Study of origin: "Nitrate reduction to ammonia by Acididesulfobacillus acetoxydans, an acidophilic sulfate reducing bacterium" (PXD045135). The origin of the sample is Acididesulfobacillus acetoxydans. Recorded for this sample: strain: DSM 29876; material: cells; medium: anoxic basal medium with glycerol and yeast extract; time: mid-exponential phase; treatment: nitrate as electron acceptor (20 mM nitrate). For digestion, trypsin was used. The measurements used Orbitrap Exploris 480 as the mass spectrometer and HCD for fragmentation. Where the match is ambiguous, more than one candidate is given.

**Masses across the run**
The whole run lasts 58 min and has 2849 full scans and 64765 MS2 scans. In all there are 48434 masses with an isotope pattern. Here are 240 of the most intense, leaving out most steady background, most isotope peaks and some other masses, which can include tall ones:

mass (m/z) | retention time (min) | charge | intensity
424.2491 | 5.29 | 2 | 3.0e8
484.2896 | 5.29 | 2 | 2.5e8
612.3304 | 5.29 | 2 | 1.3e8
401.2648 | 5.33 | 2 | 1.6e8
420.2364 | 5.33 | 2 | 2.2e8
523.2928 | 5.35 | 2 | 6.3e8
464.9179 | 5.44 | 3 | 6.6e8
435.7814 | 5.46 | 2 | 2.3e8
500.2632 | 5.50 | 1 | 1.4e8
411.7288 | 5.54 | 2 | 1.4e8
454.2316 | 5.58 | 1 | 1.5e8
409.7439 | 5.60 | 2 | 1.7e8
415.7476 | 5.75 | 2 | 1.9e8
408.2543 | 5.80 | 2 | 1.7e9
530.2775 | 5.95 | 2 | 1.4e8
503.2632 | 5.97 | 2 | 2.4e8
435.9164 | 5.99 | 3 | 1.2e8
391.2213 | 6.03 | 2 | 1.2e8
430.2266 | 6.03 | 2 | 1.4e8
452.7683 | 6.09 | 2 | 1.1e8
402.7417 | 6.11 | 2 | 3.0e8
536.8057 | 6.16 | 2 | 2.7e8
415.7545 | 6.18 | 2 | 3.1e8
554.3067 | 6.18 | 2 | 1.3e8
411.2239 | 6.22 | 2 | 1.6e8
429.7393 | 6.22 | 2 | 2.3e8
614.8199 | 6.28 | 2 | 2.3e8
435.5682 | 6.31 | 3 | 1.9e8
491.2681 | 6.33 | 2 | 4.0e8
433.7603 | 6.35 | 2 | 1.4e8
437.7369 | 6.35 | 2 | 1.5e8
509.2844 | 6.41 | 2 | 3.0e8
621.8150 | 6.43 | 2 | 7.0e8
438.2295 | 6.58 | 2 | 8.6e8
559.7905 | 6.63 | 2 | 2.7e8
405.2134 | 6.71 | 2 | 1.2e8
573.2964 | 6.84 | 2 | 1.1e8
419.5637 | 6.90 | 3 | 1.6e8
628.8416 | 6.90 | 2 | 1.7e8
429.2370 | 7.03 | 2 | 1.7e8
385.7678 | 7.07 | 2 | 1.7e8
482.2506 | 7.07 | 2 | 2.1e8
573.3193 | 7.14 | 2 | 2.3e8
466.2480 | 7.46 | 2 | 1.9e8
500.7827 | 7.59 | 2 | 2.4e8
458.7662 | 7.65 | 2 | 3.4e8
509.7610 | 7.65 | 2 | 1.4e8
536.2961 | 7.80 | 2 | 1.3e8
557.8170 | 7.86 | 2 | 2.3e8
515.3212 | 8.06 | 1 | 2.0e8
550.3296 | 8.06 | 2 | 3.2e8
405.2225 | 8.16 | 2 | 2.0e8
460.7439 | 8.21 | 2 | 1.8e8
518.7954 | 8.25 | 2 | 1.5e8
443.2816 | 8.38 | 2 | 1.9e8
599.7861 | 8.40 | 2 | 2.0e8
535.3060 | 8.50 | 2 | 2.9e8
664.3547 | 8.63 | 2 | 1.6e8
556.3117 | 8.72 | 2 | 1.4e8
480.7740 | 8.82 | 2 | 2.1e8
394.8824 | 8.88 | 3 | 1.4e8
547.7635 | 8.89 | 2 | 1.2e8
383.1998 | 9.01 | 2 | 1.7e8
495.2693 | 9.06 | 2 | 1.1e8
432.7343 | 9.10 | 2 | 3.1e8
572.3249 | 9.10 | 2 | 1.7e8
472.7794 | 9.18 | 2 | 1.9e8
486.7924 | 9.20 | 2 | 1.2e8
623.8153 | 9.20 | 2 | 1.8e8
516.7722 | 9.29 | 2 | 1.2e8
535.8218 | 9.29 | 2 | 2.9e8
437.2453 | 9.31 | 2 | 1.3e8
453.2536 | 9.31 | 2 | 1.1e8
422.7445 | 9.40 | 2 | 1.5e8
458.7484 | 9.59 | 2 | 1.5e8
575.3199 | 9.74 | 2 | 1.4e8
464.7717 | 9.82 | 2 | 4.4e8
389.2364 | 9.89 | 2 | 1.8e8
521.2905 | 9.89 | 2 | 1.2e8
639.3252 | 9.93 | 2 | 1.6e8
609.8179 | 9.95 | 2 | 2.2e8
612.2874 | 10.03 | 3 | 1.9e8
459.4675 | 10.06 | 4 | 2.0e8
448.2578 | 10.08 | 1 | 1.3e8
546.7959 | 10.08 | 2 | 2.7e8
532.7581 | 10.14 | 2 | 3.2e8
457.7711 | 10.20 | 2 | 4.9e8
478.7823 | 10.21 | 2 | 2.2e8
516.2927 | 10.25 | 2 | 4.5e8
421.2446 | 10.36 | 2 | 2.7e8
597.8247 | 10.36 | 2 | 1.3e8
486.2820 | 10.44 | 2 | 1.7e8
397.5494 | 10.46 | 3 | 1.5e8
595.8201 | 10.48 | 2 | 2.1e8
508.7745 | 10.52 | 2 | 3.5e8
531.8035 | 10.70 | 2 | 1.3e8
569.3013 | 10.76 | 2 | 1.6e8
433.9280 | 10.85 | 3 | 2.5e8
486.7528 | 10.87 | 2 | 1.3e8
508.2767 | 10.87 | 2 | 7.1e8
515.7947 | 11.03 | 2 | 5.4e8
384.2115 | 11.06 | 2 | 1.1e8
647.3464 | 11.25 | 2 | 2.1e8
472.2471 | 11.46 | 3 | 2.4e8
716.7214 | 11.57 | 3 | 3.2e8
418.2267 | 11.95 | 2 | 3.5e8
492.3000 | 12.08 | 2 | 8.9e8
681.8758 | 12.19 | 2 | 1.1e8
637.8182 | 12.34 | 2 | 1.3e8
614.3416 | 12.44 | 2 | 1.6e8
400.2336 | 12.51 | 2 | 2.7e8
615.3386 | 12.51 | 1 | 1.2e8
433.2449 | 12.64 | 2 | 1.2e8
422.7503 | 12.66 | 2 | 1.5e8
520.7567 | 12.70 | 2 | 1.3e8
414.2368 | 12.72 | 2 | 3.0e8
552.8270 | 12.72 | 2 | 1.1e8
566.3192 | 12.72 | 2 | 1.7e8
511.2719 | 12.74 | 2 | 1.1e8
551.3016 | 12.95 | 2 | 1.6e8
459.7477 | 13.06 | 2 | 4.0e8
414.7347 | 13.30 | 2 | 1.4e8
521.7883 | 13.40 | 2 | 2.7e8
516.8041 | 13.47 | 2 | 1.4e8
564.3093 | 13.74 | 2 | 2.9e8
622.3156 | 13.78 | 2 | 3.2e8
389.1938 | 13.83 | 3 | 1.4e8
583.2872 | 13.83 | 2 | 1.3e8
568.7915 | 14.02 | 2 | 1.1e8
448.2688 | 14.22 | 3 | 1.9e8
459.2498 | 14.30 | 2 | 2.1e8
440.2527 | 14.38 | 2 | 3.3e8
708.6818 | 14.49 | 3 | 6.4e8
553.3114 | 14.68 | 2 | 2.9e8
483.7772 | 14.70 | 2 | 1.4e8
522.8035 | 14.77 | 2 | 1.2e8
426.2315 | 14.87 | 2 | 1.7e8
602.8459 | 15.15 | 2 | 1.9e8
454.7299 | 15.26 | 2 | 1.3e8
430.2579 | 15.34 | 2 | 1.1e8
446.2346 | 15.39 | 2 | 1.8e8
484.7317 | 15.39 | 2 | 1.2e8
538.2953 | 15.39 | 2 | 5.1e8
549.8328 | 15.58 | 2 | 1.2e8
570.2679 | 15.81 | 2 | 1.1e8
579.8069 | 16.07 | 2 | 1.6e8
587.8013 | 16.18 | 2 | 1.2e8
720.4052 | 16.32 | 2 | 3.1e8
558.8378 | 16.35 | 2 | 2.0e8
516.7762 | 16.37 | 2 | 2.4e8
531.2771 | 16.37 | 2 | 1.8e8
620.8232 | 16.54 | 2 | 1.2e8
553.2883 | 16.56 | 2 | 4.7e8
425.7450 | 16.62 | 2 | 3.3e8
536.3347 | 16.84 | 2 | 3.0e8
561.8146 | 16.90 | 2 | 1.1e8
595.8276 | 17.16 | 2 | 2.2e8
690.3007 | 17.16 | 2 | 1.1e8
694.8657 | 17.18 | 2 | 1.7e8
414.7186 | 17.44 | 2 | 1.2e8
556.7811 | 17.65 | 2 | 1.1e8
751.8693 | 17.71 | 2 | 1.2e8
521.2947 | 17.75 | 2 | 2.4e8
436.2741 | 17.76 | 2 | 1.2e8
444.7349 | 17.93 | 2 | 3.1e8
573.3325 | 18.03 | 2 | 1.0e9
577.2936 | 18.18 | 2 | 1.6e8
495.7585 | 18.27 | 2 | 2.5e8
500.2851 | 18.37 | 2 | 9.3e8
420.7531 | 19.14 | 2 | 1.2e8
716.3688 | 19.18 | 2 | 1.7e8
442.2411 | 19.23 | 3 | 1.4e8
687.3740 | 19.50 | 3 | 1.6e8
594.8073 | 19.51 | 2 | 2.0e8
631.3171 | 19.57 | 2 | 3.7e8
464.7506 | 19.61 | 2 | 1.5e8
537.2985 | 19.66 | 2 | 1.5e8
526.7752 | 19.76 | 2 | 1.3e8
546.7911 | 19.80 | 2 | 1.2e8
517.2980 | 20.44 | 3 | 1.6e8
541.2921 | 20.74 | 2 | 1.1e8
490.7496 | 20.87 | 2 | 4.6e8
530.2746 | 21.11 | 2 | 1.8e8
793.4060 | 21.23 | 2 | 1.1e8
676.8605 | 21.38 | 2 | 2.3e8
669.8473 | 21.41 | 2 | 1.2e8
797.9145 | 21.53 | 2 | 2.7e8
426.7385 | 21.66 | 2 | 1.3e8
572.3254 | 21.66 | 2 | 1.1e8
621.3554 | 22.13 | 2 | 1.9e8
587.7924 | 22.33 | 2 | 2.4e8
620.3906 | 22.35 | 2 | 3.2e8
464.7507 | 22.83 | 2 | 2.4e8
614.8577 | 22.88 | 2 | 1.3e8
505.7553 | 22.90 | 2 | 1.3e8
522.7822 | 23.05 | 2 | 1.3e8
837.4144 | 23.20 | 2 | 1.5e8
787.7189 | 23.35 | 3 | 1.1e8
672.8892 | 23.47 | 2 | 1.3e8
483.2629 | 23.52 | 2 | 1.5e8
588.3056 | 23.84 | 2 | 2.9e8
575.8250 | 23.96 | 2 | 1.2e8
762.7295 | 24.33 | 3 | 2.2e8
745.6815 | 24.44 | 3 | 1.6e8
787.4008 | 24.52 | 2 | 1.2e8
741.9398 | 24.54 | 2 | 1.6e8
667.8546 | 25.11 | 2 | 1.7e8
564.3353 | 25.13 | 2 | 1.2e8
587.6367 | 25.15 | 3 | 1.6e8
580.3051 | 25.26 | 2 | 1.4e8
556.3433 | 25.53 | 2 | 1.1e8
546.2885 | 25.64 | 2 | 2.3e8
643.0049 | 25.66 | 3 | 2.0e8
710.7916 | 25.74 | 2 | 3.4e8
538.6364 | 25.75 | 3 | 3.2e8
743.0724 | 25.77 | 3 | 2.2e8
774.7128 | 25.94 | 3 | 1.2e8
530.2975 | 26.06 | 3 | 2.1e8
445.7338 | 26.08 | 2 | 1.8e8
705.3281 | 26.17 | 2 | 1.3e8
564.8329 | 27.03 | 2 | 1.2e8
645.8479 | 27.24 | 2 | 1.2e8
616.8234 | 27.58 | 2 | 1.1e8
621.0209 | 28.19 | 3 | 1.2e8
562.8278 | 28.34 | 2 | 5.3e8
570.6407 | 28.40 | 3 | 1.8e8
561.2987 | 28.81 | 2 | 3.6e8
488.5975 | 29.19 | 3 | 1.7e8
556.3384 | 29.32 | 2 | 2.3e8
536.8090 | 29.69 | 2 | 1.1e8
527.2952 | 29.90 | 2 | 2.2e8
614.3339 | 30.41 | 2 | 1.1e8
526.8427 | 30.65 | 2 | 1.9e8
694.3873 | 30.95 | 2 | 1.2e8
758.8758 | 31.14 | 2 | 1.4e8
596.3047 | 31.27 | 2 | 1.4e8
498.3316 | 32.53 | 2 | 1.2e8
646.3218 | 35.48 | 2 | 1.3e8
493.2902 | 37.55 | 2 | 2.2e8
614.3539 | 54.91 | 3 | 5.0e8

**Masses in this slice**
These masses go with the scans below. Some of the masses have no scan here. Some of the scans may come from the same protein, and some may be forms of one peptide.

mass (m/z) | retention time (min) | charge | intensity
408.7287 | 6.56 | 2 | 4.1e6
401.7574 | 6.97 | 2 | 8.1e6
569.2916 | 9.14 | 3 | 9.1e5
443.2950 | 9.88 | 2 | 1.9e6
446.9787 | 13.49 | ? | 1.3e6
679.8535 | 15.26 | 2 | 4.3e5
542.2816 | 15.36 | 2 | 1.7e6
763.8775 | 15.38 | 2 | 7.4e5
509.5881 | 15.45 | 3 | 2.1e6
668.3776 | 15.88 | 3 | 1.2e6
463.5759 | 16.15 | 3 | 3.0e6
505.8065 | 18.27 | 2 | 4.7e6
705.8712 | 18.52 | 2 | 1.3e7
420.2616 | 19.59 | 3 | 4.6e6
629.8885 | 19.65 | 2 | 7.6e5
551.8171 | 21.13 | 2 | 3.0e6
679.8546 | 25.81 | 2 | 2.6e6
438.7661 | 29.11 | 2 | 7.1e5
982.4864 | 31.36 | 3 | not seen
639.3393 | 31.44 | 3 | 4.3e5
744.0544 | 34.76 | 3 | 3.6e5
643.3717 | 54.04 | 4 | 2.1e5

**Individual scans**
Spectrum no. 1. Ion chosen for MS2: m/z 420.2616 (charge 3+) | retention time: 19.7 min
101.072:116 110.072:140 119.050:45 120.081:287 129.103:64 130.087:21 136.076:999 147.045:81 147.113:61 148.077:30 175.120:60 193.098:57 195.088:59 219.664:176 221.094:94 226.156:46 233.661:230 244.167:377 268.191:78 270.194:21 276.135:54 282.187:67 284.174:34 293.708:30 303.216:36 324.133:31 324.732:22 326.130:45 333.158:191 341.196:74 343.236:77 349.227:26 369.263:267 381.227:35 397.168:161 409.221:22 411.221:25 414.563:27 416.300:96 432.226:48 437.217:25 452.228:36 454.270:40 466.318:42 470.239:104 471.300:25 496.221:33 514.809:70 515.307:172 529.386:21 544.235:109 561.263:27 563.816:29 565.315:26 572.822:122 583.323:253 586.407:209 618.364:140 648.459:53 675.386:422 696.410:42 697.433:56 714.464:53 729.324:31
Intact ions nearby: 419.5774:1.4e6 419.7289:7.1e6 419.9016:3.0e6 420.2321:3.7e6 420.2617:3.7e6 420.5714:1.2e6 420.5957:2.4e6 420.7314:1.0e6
Sequence: LRVPPILEGHK
Match probability: 99%
Assignments: {"b3": 369.263, "y5": 583.323, "b4²⁺": 233.661, "imm H": 110.072, "y4": 470.239, "y3": 341.196, "b5²⁺": 282.187, "y1-H2O": 129.103, "y1": 147.113, "y6": 696.410, "b4": 466.318, "y4-H2O": 452.228, "y2": 284.174, "internal EGH": 324.133, "y5-H2O": 565.315, "internal LEGH": 437.217, "b2": 270.194, "y1-NH3": 130.087}
Probable co-eluting peptide: HGMAFQGLLKR (3+), giving y1 175.120, b2 195.088, y2 303.216, b3 326.130, b4 397.168, y3 416.300, y4 529.386, b5 544.235, y5 586.407, y6 714.464

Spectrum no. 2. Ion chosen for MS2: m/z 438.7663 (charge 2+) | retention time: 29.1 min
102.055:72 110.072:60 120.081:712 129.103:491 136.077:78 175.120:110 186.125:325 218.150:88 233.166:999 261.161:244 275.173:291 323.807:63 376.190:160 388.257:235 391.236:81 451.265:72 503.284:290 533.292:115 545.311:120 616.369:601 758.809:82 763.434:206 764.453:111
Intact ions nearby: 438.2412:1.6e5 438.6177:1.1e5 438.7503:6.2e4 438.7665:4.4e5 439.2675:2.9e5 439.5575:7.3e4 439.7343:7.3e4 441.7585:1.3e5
Sequence: LFLDIGKA
Match probability: 99%
Assignments: {"a2": 233.166, "imm F": 120.081, "y6": 616.369, "internal GK": 186.125, "y3": 275.173, "y5": 503.284, "b2": 261.161, "y4": 388.257, "y7": 763.434, "internal FLD": 376.190, "y2": 218.150}

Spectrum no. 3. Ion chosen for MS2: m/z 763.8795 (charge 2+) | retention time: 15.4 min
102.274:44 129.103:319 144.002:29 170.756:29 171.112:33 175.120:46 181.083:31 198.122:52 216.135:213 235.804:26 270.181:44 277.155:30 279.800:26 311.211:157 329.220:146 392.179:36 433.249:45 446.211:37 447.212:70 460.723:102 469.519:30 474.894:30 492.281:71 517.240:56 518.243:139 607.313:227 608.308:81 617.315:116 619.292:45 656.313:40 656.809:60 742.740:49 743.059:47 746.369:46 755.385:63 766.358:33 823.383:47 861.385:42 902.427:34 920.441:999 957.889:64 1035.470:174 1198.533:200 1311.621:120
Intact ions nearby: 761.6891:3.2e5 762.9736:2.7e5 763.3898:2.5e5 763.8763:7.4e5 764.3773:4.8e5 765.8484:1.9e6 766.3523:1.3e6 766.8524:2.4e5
Sequence: SKLYDPGFSHGYR
Match probability: 99%
Assignments: {"y8": 920.441, "b5": 607.313, "b2": 216.135, "y10": 1198.533, "y9": 1035.470, "b3-H2O": 311.211, "b3": 329.220, "y9²⁺": 518.243, "y11": 1311.621, "y8²⁺": 460.723, "b4": 492.281, "y11²⁺+i": 656.809, "b2-H2O": 198.122, "y7": 823.383, "y1": 175.120, "y5": 619.292, "y11²⁺": 656.313, "y8-H2O": 902.427, "y6": 766.358, "internal LY": 277.155}

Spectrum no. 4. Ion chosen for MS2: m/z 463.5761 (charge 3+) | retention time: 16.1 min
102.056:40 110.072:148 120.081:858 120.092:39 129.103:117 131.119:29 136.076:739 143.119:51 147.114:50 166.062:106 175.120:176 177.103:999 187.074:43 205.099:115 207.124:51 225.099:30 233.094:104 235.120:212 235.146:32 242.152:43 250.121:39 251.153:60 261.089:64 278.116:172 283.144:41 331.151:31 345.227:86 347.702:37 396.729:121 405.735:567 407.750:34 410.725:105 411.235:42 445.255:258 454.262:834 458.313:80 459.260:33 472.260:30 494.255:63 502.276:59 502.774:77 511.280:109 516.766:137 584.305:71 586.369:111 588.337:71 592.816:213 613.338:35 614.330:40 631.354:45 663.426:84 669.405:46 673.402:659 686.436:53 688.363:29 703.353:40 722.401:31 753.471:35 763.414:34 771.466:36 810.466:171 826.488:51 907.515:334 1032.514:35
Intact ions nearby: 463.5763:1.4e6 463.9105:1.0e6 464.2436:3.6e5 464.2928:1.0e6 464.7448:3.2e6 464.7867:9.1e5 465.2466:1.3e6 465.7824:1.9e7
Sequence: GFYNPHSQIAVR
Match probability: 99%
Assignments: {"a2": 177.103, "imm F": 120.081, "y8²⁺": 454.262, "imm Y": 136.076, "y6": 673.402, "y7²⁺": 405.735, "y8": 907.515, "y8-H2O²⁺": 445.255, "y10²⁺": 592.816, "internal PH": 235.120, "y1": 175.120, "internal YN": 278.116, "y7": 810.466, "imm H": 110.072, "y7-H2O²⁺": 396.729, "b2": 205.099, "y5": 586.369, "y9²⁺": 511.280, "y3": 345.227, "y4": 458.313, "y9-NH3²⁺": 502.774, "y10-NH3²⁺": 584.305, "y9-H2O²⁺": 502.276, "internal PH-CO": 207.124, "internal QI": 242.152, "internal YN-CO": 250.121, "internal HS": 225.099}

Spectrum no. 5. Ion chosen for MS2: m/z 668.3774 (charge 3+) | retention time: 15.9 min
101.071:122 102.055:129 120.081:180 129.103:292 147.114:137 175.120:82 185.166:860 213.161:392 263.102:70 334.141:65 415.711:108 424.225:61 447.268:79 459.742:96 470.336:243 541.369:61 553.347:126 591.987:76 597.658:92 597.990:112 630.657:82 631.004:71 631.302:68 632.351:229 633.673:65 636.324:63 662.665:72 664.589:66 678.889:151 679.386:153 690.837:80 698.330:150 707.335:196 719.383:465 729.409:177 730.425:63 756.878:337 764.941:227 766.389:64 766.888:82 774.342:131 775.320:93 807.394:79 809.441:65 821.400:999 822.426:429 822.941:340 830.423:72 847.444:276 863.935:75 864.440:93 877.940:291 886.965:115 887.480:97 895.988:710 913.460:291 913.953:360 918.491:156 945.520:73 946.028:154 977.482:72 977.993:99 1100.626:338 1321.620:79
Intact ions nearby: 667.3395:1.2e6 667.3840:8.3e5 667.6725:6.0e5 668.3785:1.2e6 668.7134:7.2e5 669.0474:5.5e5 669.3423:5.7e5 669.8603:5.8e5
Sequence: IVFDATGAKPHSTHAPLLK
Match probability: 99%
Assignments: {"a2": 185.166, "y17²⁺": 895.988, "b2": 213.161, "y10": 1100.626, "y1-H2O": 129.103, "y4": 470.336, "y15²⁺": 764.941, "imm F": 120.081, "y14²⁺": 729.409, "y18²⁺+i": 946.028, "y13²⁺+i": 679.386, "y13²⁺": 678.889, "y1": 147.114, "y17-H2O²⁺": 886.965, "y17³⁺+i": 597.990, "y17-NH3²⁺": 887.480, "y17³⁺": 597.658, "y18²⁺": 945.520, "internal PHSTHA": 631.302, "internal FDA": 334.141, "y5": 541.369}
Probable co-eluting peptide: NGRTETDGRPELSVEIAQSGQSGRK (4+), giving y4 447.268, y6 632.351, y7 719.383, b7 774.342, y8 847.444

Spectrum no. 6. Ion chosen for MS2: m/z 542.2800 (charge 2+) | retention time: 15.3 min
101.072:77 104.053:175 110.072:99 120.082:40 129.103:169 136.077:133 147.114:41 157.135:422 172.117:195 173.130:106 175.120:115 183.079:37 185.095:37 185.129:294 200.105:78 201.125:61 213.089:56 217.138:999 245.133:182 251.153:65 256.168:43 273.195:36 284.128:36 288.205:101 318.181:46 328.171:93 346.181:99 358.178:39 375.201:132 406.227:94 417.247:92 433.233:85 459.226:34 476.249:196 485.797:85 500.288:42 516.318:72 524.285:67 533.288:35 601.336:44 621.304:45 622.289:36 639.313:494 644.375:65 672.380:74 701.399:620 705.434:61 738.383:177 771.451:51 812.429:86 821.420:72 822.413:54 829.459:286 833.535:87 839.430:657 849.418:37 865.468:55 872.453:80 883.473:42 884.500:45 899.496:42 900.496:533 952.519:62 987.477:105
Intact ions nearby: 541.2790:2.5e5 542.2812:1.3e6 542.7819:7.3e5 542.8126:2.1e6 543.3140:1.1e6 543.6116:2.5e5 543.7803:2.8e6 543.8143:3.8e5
Sequence: MITVYTGNGK
Match probability: 99%
Assignments: {"a2": 217.138, "y8": 839.430, "y6": 639.313, "y5": 476.249, "b2": 245.133, "y7": 738.383, "imm M": 104.053, "y1-H2O": 129.103, "imm Y": 136.077, "y4": 375.201, "internal TV-CO": 173.130, "b3": 346.181, "b3-H2O": 328.171, "y8-H2O": 821.420, "y9": 952.519, "internal TV": 201.125, "y3": 318.181, "y6-H2O": 621.304, "y1": 147.114, "y4-NH3": 358.178, "y6-NH3": 622.289, "y5-NH3": 459.226}
Probable co-eluting peptide: ALAQGQVELR (2+), giving y1 175.120, b2 185.129, b3 256.168, y2 288.205, y3 417.247, y4 516.318, y5 644.375, y6 701.399, y7 829.459, y8 900.496

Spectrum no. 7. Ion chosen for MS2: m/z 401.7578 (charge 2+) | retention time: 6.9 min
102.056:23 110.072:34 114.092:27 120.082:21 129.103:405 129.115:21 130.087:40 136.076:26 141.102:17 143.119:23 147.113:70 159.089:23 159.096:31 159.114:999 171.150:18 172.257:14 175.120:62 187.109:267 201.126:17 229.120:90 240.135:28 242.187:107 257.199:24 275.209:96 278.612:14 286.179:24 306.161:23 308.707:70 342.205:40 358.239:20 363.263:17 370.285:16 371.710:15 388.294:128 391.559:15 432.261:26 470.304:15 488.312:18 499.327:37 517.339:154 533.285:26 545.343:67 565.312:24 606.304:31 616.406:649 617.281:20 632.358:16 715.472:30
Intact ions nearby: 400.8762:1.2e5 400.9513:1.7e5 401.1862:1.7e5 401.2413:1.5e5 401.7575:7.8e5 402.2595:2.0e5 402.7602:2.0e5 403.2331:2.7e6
Sequence: SVVELKK
Match probability: 99%
Assignments: {"a2": 159.114, "y5": 616.406, "y1-H2O": 129.103, "b2": 187.109, "y4": 517.339, "y3": 388.294, "internal LK": 242.187, "y2": 275.209, "internal VE": 229.120, "y5²⁺": 308.707, "y1": 147.113, "internal VEL": 342.205, "y1-NH3": 130.087, "y4-H2O": 499.327, "y6": 715.472, "y2-H2O": 257.199, "b3": 286.179, "imm E": 102.056, "y6²⁺": 358.239, "internal VE-CO": 201.126, "y3-H2O": 370.285}

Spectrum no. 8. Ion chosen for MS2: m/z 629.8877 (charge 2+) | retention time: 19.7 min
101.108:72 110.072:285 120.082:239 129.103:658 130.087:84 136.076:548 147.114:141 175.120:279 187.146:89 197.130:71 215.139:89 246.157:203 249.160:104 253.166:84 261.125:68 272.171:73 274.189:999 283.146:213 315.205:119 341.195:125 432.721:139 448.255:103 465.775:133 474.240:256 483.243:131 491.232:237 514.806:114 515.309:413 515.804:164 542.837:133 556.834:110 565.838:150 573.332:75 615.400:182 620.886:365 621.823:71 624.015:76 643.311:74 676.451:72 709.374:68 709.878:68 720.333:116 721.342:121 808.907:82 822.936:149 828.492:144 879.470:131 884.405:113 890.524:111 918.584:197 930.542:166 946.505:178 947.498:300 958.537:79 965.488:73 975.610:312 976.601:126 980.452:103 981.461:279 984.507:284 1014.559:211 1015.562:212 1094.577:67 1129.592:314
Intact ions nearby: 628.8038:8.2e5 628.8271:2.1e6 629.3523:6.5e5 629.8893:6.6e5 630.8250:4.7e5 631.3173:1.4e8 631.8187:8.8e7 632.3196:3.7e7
Sequence: LRVPPILEGHK
Match probability: 99%
Assignments: {"y1-H2O": 129.103, "prec-H2O²⁺": 620.886, "b9": 975.610, "imm H": 110.072, "b8": 918.584, "y1": 147.114, "y3": 341.195, "y8": 890.524, "b10²⁺": 556.834, "b2-NH3": 253.166, "y1-NH3": 130.087, "y10²⁺": 573.332, "b6": 676.451, "imm K": 101.108}
Probable co-eluting peptide: KDGENVLLDVR (2+), giving y1 175.120, y2 274.189, b6 643.311, b9 984.507, y9 1014.559, y10 1129.592

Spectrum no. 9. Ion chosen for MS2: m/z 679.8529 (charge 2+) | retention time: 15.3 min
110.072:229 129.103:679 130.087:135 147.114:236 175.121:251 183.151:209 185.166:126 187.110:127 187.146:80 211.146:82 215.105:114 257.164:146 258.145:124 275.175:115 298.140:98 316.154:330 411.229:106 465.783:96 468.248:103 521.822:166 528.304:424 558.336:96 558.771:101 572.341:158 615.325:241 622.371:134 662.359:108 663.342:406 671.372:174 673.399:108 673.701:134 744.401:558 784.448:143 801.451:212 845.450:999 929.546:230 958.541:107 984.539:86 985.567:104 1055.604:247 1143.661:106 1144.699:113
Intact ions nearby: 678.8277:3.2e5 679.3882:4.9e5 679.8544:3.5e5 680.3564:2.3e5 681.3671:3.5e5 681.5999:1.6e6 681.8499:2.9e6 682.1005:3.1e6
Sequence: ESSPITGEQIAAR
Match probability: 99%
Assignments: {"y8": 845.450, "y7": 744.401, "y10²⁺": 528.304, "y1": 175.121, "y10": 1055.604, "y12²⁺": 615.325, "y9": 958.541, "y5": 558.336}

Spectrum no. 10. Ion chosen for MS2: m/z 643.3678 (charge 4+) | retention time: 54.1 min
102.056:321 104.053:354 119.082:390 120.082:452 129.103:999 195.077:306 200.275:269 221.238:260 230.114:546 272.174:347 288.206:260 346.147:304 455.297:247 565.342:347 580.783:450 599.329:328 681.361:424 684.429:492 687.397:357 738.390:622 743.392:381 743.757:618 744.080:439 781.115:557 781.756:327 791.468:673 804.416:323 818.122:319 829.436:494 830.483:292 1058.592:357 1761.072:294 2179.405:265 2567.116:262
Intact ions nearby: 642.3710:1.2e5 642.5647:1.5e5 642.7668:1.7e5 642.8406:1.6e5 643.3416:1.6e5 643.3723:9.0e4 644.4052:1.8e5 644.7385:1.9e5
Sequence: TQLLEFEKPLLELEQKITELR
Match probability: 60%
Also possible: other (prob. 40%)
Assignments: {"y13²⁺": 791.468, "y19³⁺": 781.115, "b2": 230.114, "imm F": 120.082, "y9²⁺": 565.342, "imm E": 102.056, "y2": 288.206}

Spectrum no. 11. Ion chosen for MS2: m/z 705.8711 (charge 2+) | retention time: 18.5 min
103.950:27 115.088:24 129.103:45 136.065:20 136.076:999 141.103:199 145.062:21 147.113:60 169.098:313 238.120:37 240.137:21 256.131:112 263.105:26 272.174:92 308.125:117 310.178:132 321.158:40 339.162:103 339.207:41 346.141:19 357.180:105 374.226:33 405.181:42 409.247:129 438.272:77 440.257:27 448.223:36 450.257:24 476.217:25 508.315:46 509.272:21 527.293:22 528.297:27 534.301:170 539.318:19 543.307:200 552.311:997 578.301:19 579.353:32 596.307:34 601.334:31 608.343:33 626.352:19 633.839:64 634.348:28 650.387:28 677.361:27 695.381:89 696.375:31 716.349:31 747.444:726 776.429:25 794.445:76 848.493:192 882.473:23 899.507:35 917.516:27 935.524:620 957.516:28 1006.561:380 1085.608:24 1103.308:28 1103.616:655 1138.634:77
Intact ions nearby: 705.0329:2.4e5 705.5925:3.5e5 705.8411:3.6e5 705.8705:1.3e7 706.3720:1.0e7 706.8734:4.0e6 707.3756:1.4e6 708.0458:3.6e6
Sequence: SGYPASTPAAVVYK
Match probability: 99%
Assignments: {"imm Y": 136.076, "y11²⁺": 552.311, "y7": 747.444, "y11": 1103.616, "y9": 935.524, "y10": 1006.561, "internal PA": 169.098, "y11-H2O²⁺": 543.307, "internal PA-CO": 141.103, "y8": 848.493, "y2": 310.178, "y3": 409.247, "b3": 308.125, "internal PAS": 256.131, "internal PAST": 357.180, "internal PAAVV": 438.272, "y12²⁺": 633.839, "y1": 147.113, "y4": 508.315, "y1-H2O": 129.103, "b4": 405.181, "internal PAAV": 339.207, "internal PAS-H2O": 238.120, "a5": 448.223, "y7²⁺": 374.226, "y5": 579.353, "internal PAAVVY": 601.334, "y6": 650.387, "y9-H2O": 917.516, "b5": 476.217, "y11-H2O": 1085.608, "b2": 145.062, "internal PAA": 240.137}

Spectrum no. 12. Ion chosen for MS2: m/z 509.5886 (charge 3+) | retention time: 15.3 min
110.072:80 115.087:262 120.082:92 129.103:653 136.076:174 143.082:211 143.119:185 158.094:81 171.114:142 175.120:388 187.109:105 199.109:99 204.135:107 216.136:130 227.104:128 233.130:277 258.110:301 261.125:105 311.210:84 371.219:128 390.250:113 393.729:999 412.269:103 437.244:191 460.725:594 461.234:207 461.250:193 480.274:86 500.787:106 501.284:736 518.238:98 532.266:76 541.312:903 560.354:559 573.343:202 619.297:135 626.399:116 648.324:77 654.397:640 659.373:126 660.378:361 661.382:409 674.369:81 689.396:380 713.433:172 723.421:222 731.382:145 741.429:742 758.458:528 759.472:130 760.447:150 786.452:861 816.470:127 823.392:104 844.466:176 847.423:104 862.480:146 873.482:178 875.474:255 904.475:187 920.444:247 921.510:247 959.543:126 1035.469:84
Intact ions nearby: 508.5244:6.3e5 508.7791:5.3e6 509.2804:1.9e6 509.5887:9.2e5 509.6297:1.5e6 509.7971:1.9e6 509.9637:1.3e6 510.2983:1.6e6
The same neutral mass as scan 3, in a different charge state and at about the same time. Shared peaks include scan 3's b2, y1, y5, y7, y8, y8²⁺, y9 and y9²⁺.
Sequence: SKLYDPGFSHGYR
Match probability: 99%
Assignments: {"y8²⁺": 460.725, "y1": 175.120, "y8": 920.444, "imm Y": 136.076, "y5": 619.297, "b2": 216.136, "y7": 823.392, "b2-NH3": 199.109, "y9²⁺": 518.238, "imm F": 120.082, "b3-H2O": 311.210, "y9": 1035.469, "y1-NH3": 158.094, "imm H": 110.072, "y4": 532.266}
Probable co-eluting peptide: RLAAELSPEGLSKR (3+), giving y3 390.250, b4 412.269, b5 541.312, y5 560.354, b6 654.397, y6 689.396, b7 741.429, y7 786.452, y8 873.482

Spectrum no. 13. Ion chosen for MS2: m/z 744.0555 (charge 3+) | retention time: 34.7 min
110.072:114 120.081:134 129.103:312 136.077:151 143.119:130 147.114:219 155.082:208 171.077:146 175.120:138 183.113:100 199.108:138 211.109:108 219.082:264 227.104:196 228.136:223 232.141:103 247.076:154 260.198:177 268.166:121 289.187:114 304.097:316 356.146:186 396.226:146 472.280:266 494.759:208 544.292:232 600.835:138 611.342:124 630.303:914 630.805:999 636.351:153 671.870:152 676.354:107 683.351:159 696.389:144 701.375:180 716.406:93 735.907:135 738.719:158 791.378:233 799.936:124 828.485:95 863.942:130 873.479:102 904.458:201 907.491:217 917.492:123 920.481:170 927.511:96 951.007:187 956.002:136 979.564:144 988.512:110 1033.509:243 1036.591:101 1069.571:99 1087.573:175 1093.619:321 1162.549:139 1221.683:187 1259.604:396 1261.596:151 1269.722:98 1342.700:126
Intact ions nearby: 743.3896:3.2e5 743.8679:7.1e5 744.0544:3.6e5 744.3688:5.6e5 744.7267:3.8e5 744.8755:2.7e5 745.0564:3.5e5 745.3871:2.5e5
Sequence: DMGINTSIEGVDAVLKDPDIK
Match probability: 90%
Assignments: {"b3": 304.097, "y1-H2O": 129.103, "y4": 472.280, "a2": 219.082, "b20-H2O²⁺": 1033.509, "y1": 147.114, "y17²⁺": 907.491, "y2": 260.198, "b2": 247.076, "y15²⁺": 799.936, "y12": 1269.722, "y7": 828.485}
Probable co-eluting peptide: LNPEELDEMLAGR (2+), giving y1 175.120, b2 228.136, y2 232.141, y7 791.378, y8 904.458, y10 1162.549, y11 1259.604

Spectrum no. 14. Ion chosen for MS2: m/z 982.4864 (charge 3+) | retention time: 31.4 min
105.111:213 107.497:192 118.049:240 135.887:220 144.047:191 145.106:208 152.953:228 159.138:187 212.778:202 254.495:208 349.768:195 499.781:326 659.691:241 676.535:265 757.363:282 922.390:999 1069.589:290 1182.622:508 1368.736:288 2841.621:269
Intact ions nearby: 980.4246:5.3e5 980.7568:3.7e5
Sequence: QQRIPFDIALEGPNTETIAAM(ox)EEAER
Match probability: 60%
Also possible: other (prob. 40%)
Assignments: {"y8": 922.390, "b8²⁺": 499.781, "b9": 1069.589, "b12": 1368.736}

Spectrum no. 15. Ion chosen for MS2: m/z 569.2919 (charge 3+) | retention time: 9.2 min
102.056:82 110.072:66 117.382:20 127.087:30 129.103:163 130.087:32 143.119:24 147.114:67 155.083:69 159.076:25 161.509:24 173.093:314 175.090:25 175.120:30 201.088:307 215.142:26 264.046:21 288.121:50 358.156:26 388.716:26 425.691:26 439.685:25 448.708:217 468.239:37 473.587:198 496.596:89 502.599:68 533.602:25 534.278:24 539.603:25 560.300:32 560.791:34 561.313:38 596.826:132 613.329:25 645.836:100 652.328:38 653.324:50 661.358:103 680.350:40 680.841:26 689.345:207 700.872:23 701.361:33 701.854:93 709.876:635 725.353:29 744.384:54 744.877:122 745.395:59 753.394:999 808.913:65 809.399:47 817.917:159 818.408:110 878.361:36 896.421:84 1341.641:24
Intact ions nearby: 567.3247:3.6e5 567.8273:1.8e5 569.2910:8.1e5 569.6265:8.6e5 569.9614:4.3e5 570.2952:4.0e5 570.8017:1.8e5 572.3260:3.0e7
Sequence: AESPEALRQERYEK
Match probability: 99%
Assignments: {"y12²⁺": 753.394, "y11²⁺": 709.876, "a2": 173.093, "b2": 201.088, "y11³⁺": 473.587, "y1-H2O": 129.103, "y13²⁺": 817.917, "y9²⁺": 596.826, "y12-NH3²⁺": 744.877, "y10²⁺": 661.358, "imm E": 102.056, "y12³⁺": 502.599, "y1": 147.114, "y13-H2O²⁺": 808.913, "y12-H2O²⁺": 744.384, "b3": 288.121, "y13-NH3²⁺": 809.399, "y8²⁺": 561.313, "y11-NH3²⁺": 701.361, "y1-NH3": 130.087, "y11-H2O²⁺": 700.872}

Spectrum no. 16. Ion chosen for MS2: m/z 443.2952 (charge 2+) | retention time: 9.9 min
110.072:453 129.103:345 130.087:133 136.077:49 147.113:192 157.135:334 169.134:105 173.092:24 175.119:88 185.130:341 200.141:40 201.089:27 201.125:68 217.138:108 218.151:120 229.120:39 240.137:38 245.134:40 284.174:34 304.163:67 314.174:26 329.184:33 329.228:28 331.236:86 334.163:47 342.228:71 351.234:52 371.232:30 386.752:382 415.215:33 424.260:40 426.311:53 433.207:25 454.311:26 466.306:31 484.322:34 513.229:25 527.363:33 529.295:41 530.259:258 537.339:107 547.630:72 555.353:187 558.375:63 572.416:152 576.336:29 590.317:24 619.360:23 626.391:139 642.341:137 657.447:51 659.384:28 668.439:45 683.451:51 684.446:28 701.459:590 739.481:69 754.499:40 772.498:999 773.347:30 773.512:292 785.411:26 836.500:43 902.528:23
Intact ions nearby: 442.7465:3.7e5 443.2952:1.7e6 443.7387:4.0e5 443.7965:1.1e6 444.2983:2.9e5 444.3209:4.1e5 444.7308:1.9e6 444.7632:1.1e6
Sequence: IAEKLLAK
Match probability: 90%
Also possible: LAEKILAK (prob. 5%)
Assignments (first sequence): {"y7": 772.498, "y6": 701.459, "y7²⁺": 386.752, "y1-H2O": 129.103, "b2": 185.130, "a2": 157.135, "y1": 147.113, "b5": 555.353, "y5": 572.416, "y1-NH3": 130.087, "y2": 218.151, "b5-H2O": 537.339, "y3": 331.236, "y6-H2O²⁺": 342.228, "b7": 739.481, "y2-NH3": 201.125, "y4-H2O": 426.311, "y6²⁺": 351.234, "y6-H2O": 683.451, "b6": 668.439, "b4-H2O": 424.260, "y2-H2O": 200.141, "internal AEK": 329.184, "internal EKL": 371.232, "internal AE": 201.089, "b3": 314.174, "internal AE-CO": 173.092}

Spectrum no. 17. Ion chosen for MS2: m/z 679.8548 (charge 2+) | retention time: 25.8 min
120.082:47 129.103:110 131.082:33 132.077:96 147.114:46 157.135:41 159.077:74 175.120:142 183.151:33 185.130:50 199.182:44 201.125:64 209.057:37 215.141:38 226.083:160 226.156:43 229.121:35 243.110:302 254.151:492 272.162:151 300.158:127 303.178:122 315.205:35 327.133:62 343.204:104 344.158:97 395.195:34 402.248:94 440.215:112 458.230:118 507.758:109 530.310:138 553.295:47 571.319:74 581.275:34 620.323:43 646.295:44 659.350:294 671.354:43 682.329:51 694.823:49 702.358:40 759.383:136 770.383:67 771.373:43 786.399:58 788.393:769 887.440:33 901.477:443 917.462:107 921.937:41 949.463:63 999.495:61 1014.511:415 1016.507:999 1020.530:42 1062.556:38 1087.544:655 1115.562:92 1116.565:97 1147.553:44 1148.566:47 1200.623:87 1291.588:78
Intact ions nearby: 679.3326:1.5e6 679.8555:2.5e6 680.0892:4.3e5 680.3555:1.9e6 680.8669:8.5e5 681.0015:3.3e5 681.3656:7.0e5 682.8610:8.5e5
Sequence: GTLADIEEQVQR
Match probability: 99%
Assignments: {"y8": 1016.507, "y6": 788.393, "y9": 1087.544, "b3-H2O": 254.151, "y7": 901.477, "y5": 659.350, "b3": 272.162, "y1": 175.120, "y4": 530.310, "internal LAD": 300.158, "y2": 303.178, "b5": 458.230, "b5-H2O": 440.215, "y3": 402.248, "y10": 1200.623, "b2": 159.077, "y6-H2O": 770.383, "internal DI-CO": 201.125, "internal LA": 185.130, "b6-H2O": 553.295, "y6-NH3": 771.373, "internal LA-CO": 157.135, "internal TL": 215.141, "internal DI": 229.121, "a2": 131.082}
Probable co-eluting peptide: NQTPPAEWTWK (2+), giving y1 147.114, b2 243.110, b3 344.158, y4 620.323, y7 917.462, y8 1014.511, y9 1115.562

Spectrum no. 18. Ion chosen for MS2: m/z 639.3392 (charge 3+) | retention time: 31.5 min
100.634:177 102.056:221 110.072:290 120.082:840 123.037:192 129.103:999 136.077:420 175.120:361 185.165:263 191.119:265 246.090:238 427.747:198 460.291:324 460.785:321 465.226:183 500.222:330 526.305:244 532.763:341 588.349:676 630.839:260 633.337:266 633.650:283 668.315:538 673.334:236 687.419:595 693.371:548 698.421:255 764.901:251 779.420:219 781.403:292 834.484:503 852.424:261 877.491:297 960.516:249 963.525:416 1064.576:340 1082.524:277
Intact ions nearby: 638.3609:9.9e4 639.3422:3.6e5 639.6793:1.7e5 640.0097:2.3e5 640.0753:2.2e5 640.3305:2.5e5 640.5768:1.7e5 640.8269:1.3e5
Sequence: DNRNPALATEFVQTALR
Match probability: 99%
Assignments: {"imm F": 120.082, "y5": 588.349, "y6": 687.419, "b6": 668.315, "y7": 834.484, "y8": 963.525, "y1": 175.120, "b10-H2O²⁺": 532.763, "y9": 1064.576, "b4": 500.222, "y4": 460.291, "b7": 781.403, "b10": 1082.524, "prec-H2O³⁺": 633.337, "b8": 852.424, "imm E": 102.056}

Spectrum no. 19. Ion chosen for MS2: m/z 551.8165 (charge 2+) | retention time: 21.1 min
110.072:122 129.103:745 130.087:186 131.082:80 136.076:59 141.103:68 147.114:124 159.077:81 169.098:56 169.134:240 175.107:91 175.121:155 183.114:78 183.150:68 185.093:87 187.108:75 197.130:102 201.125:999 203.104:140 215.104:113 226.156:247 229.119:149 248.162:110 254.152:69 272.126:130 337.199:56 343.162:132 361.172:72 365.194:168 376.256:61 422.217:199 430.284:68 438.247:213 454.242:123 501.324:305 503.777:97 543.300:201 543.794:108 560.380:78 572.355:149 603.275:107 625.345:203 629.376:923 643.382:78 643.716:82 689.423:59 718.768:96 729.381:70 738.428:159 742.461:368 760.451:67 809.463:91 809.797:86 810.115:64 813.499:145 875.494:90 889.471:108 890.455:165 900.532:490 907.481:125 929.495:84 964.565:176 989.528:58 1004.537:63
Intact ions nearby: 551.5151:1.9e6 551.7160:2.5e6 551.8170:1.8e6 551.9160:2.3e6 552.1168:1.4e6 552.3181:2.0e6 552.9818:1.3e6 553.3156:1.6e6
Sequence: TTSALGAALAAR
Match probability: 99%
Assignments: {"y7": 629.376, "y10": 900.532, "y8": 742.461, "y5": 501.324, "prec-NH3²⁺": 543.300, "y1": 175.121, "y6": 572.355, "y9": 813.499, "b2": 203.104, "b4-H2O": 343.162, "b3-H2O": 272.126, "a2": 175.107, "b2-H2O": 185.093, "b4": 361.172, "y4": 430.284}

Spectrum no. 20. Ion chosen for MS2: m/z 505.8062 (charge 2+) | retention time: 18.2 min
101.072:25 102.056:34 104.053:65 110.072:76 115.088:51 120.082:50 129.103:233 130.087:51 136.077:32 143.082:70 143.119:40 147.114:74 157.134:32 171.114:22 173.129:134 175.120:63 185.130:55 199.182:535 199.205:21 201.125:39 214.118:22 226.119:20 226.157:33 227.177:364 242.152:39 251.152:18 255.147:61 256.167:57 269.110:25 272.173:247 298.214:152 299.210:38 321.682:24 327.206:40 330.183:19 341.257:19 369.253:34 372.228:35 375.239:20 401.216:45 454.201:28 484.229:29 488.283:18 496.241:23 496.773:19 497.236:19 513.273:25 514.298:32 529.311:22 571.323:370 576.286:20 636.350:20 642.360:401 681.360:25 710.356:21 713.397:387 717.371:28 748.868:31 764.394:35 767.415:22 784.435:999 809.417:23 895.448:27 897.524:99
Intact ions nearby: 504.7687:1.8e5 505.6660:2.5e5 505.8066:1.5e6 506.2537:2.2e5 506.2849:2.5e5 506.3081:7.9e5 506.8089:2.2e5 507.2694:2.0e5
Sequence: LLAAAGIEPR
Match probability: 99%
Assignments: {"y8": 784.435, "a2": 199.182, "y6": 642.360, "y7": 713.397, "y5": 571.323, "b2": 227.177, "y2": 272.173, "b3": 298.214, "y9": 897.524, "internal AA": 143.082, "y1": 175.120, "y2-NH3": 255.147, "internal LAA": 256.167, "internal LA": 185.130, "internal AA-CO": 115.088, "y3": 401.216, "internal GI-CO": 143.119, "internal LAAA": 327.206, "internal AGI": 242.152, "imm E": 102.056, "b4": 369.253, "internal LA-CO": 157.134, "y4": 514.298, "y6²⁺": 321.682, "internal GI": 171.114, "internal AAA": 214.118, "y8-NH3": 767.415, "a4": 341.257}

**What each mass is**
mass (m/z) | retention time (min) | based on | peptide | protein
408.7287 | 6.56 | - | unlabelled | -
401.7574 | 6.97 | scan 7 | SVVELKK | rph
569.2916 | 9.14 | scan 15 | AESPEALRQERYEK | accA
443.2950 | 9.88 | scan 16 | IAEKLLAK | Acetaldehyde dehydrogenase (A0A8S0WXF1)
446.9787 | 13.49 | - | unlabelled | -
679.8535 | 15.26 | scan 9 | ESSPITGEQIAAR | HTH domain protein (A0A8S0WIM2)
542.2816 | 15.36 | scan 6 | MITVYTGNGK | Cob(I)alamin adenosyltransferase (A0A8S0WGI3)
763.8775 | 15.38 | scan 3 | SKLYDPGFSHGYR | Cobalt-precorrin-4 C(11)-methyltransferase (A0A8S0WPG7)
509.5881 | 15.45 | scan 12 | SKLYDPGFSHGYR | Cobalt-precorrin-4 C(11)-methyltransferase (A0A8S0WPG7)
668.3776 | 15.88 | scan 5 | IVFDATGAKPHSTHAPLLK | Acetaldehyde dehydrogenase (A0A8S0WXF1)
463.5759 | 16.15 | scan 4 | GFYNPHSQIAVR | PUA domain protein (A0A8S0W341)
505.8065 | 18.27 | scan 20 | LLAAAGIEPR | 4Fe-4S ferredoxin, iron-sulfur binding domain protein (A0A8S0VWI9)
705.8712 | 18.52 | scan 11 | SGYPASTPAAVVYK | Cobalt-precorrin-4 C(11)-methyltransferase (A0A8S0WPG7)
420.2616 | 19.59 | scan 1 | LRVPPILEGHK | Acetaldehyde dehydrogenase (A0A8S0WXF1)
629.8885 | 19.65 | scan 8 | LRVPPILEGHK | Acetaldehyde dehydrogenase (A0A8S0WXF1)
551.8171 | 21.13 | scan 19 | TTSALGAALAAR | Cob(I)alamin adenosyltransferase (A0A8S0WGI3)
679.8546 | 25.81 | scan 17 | GTLADIEEQVQR | Cobalt-precorrin-4 C(11)-methyltransferase (A0A8S0WPG7)
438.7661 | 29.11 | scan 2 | LFLDIGKA | HTH domain protein (A0A8S0WIM2)
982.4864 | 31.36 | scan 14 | QQRIPFDIALEGPNTETIAAM(ox)EEAER (uncertain) | RelB antitoxin (A0A8S0XUL9), if the peptide is right
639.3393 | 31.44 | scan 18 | DNRNPALATEFVQTALR | Cob(I)alamin adenosyltransferase (A0A8S0WGI3)
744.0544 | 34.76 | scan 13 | DMGINTSIEGVDAVLKDPDIK | Acetaldehyde dehydrogenase (A0A8S0WXF1)
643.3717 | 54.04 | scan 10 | TQLLEFEKPLLELEQKITELR (uncertain) | accA, if the peptide is right

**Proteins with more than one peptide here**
- Scans 1, 5, 8, 13 and 16: 4 peptides of Acetaldehyde dehydrogenase (DEACI_1574, A0A8S0WXF1). These scans cover residues 47-86, 235-245 and 280-287 of its 291 residues.
- Scans 2 and 9: 2 peptides of HTH domain protein (DEACI_1286, A0A8S0WIM2). These scans cover residues 16-28 and 204-211 of its 211 residues.
- Scans 3, 11, 12 and 17: 3 peptides of Cobalt-precorrin-4 C(11)-methyltransferase (DEACI_2575, A0A8S0WPG7). These scans cover residues 180-193, 204-215 and 237-249 of its 254 residues.
- Scans 6, 18 and 19: 3 peptides of Cob(I)alamin adenosyltransferase (DEACI_2583, A0A8S0WGI3). These scans cover residues 1-10, 13-24 and 84-100 of its 182 residues.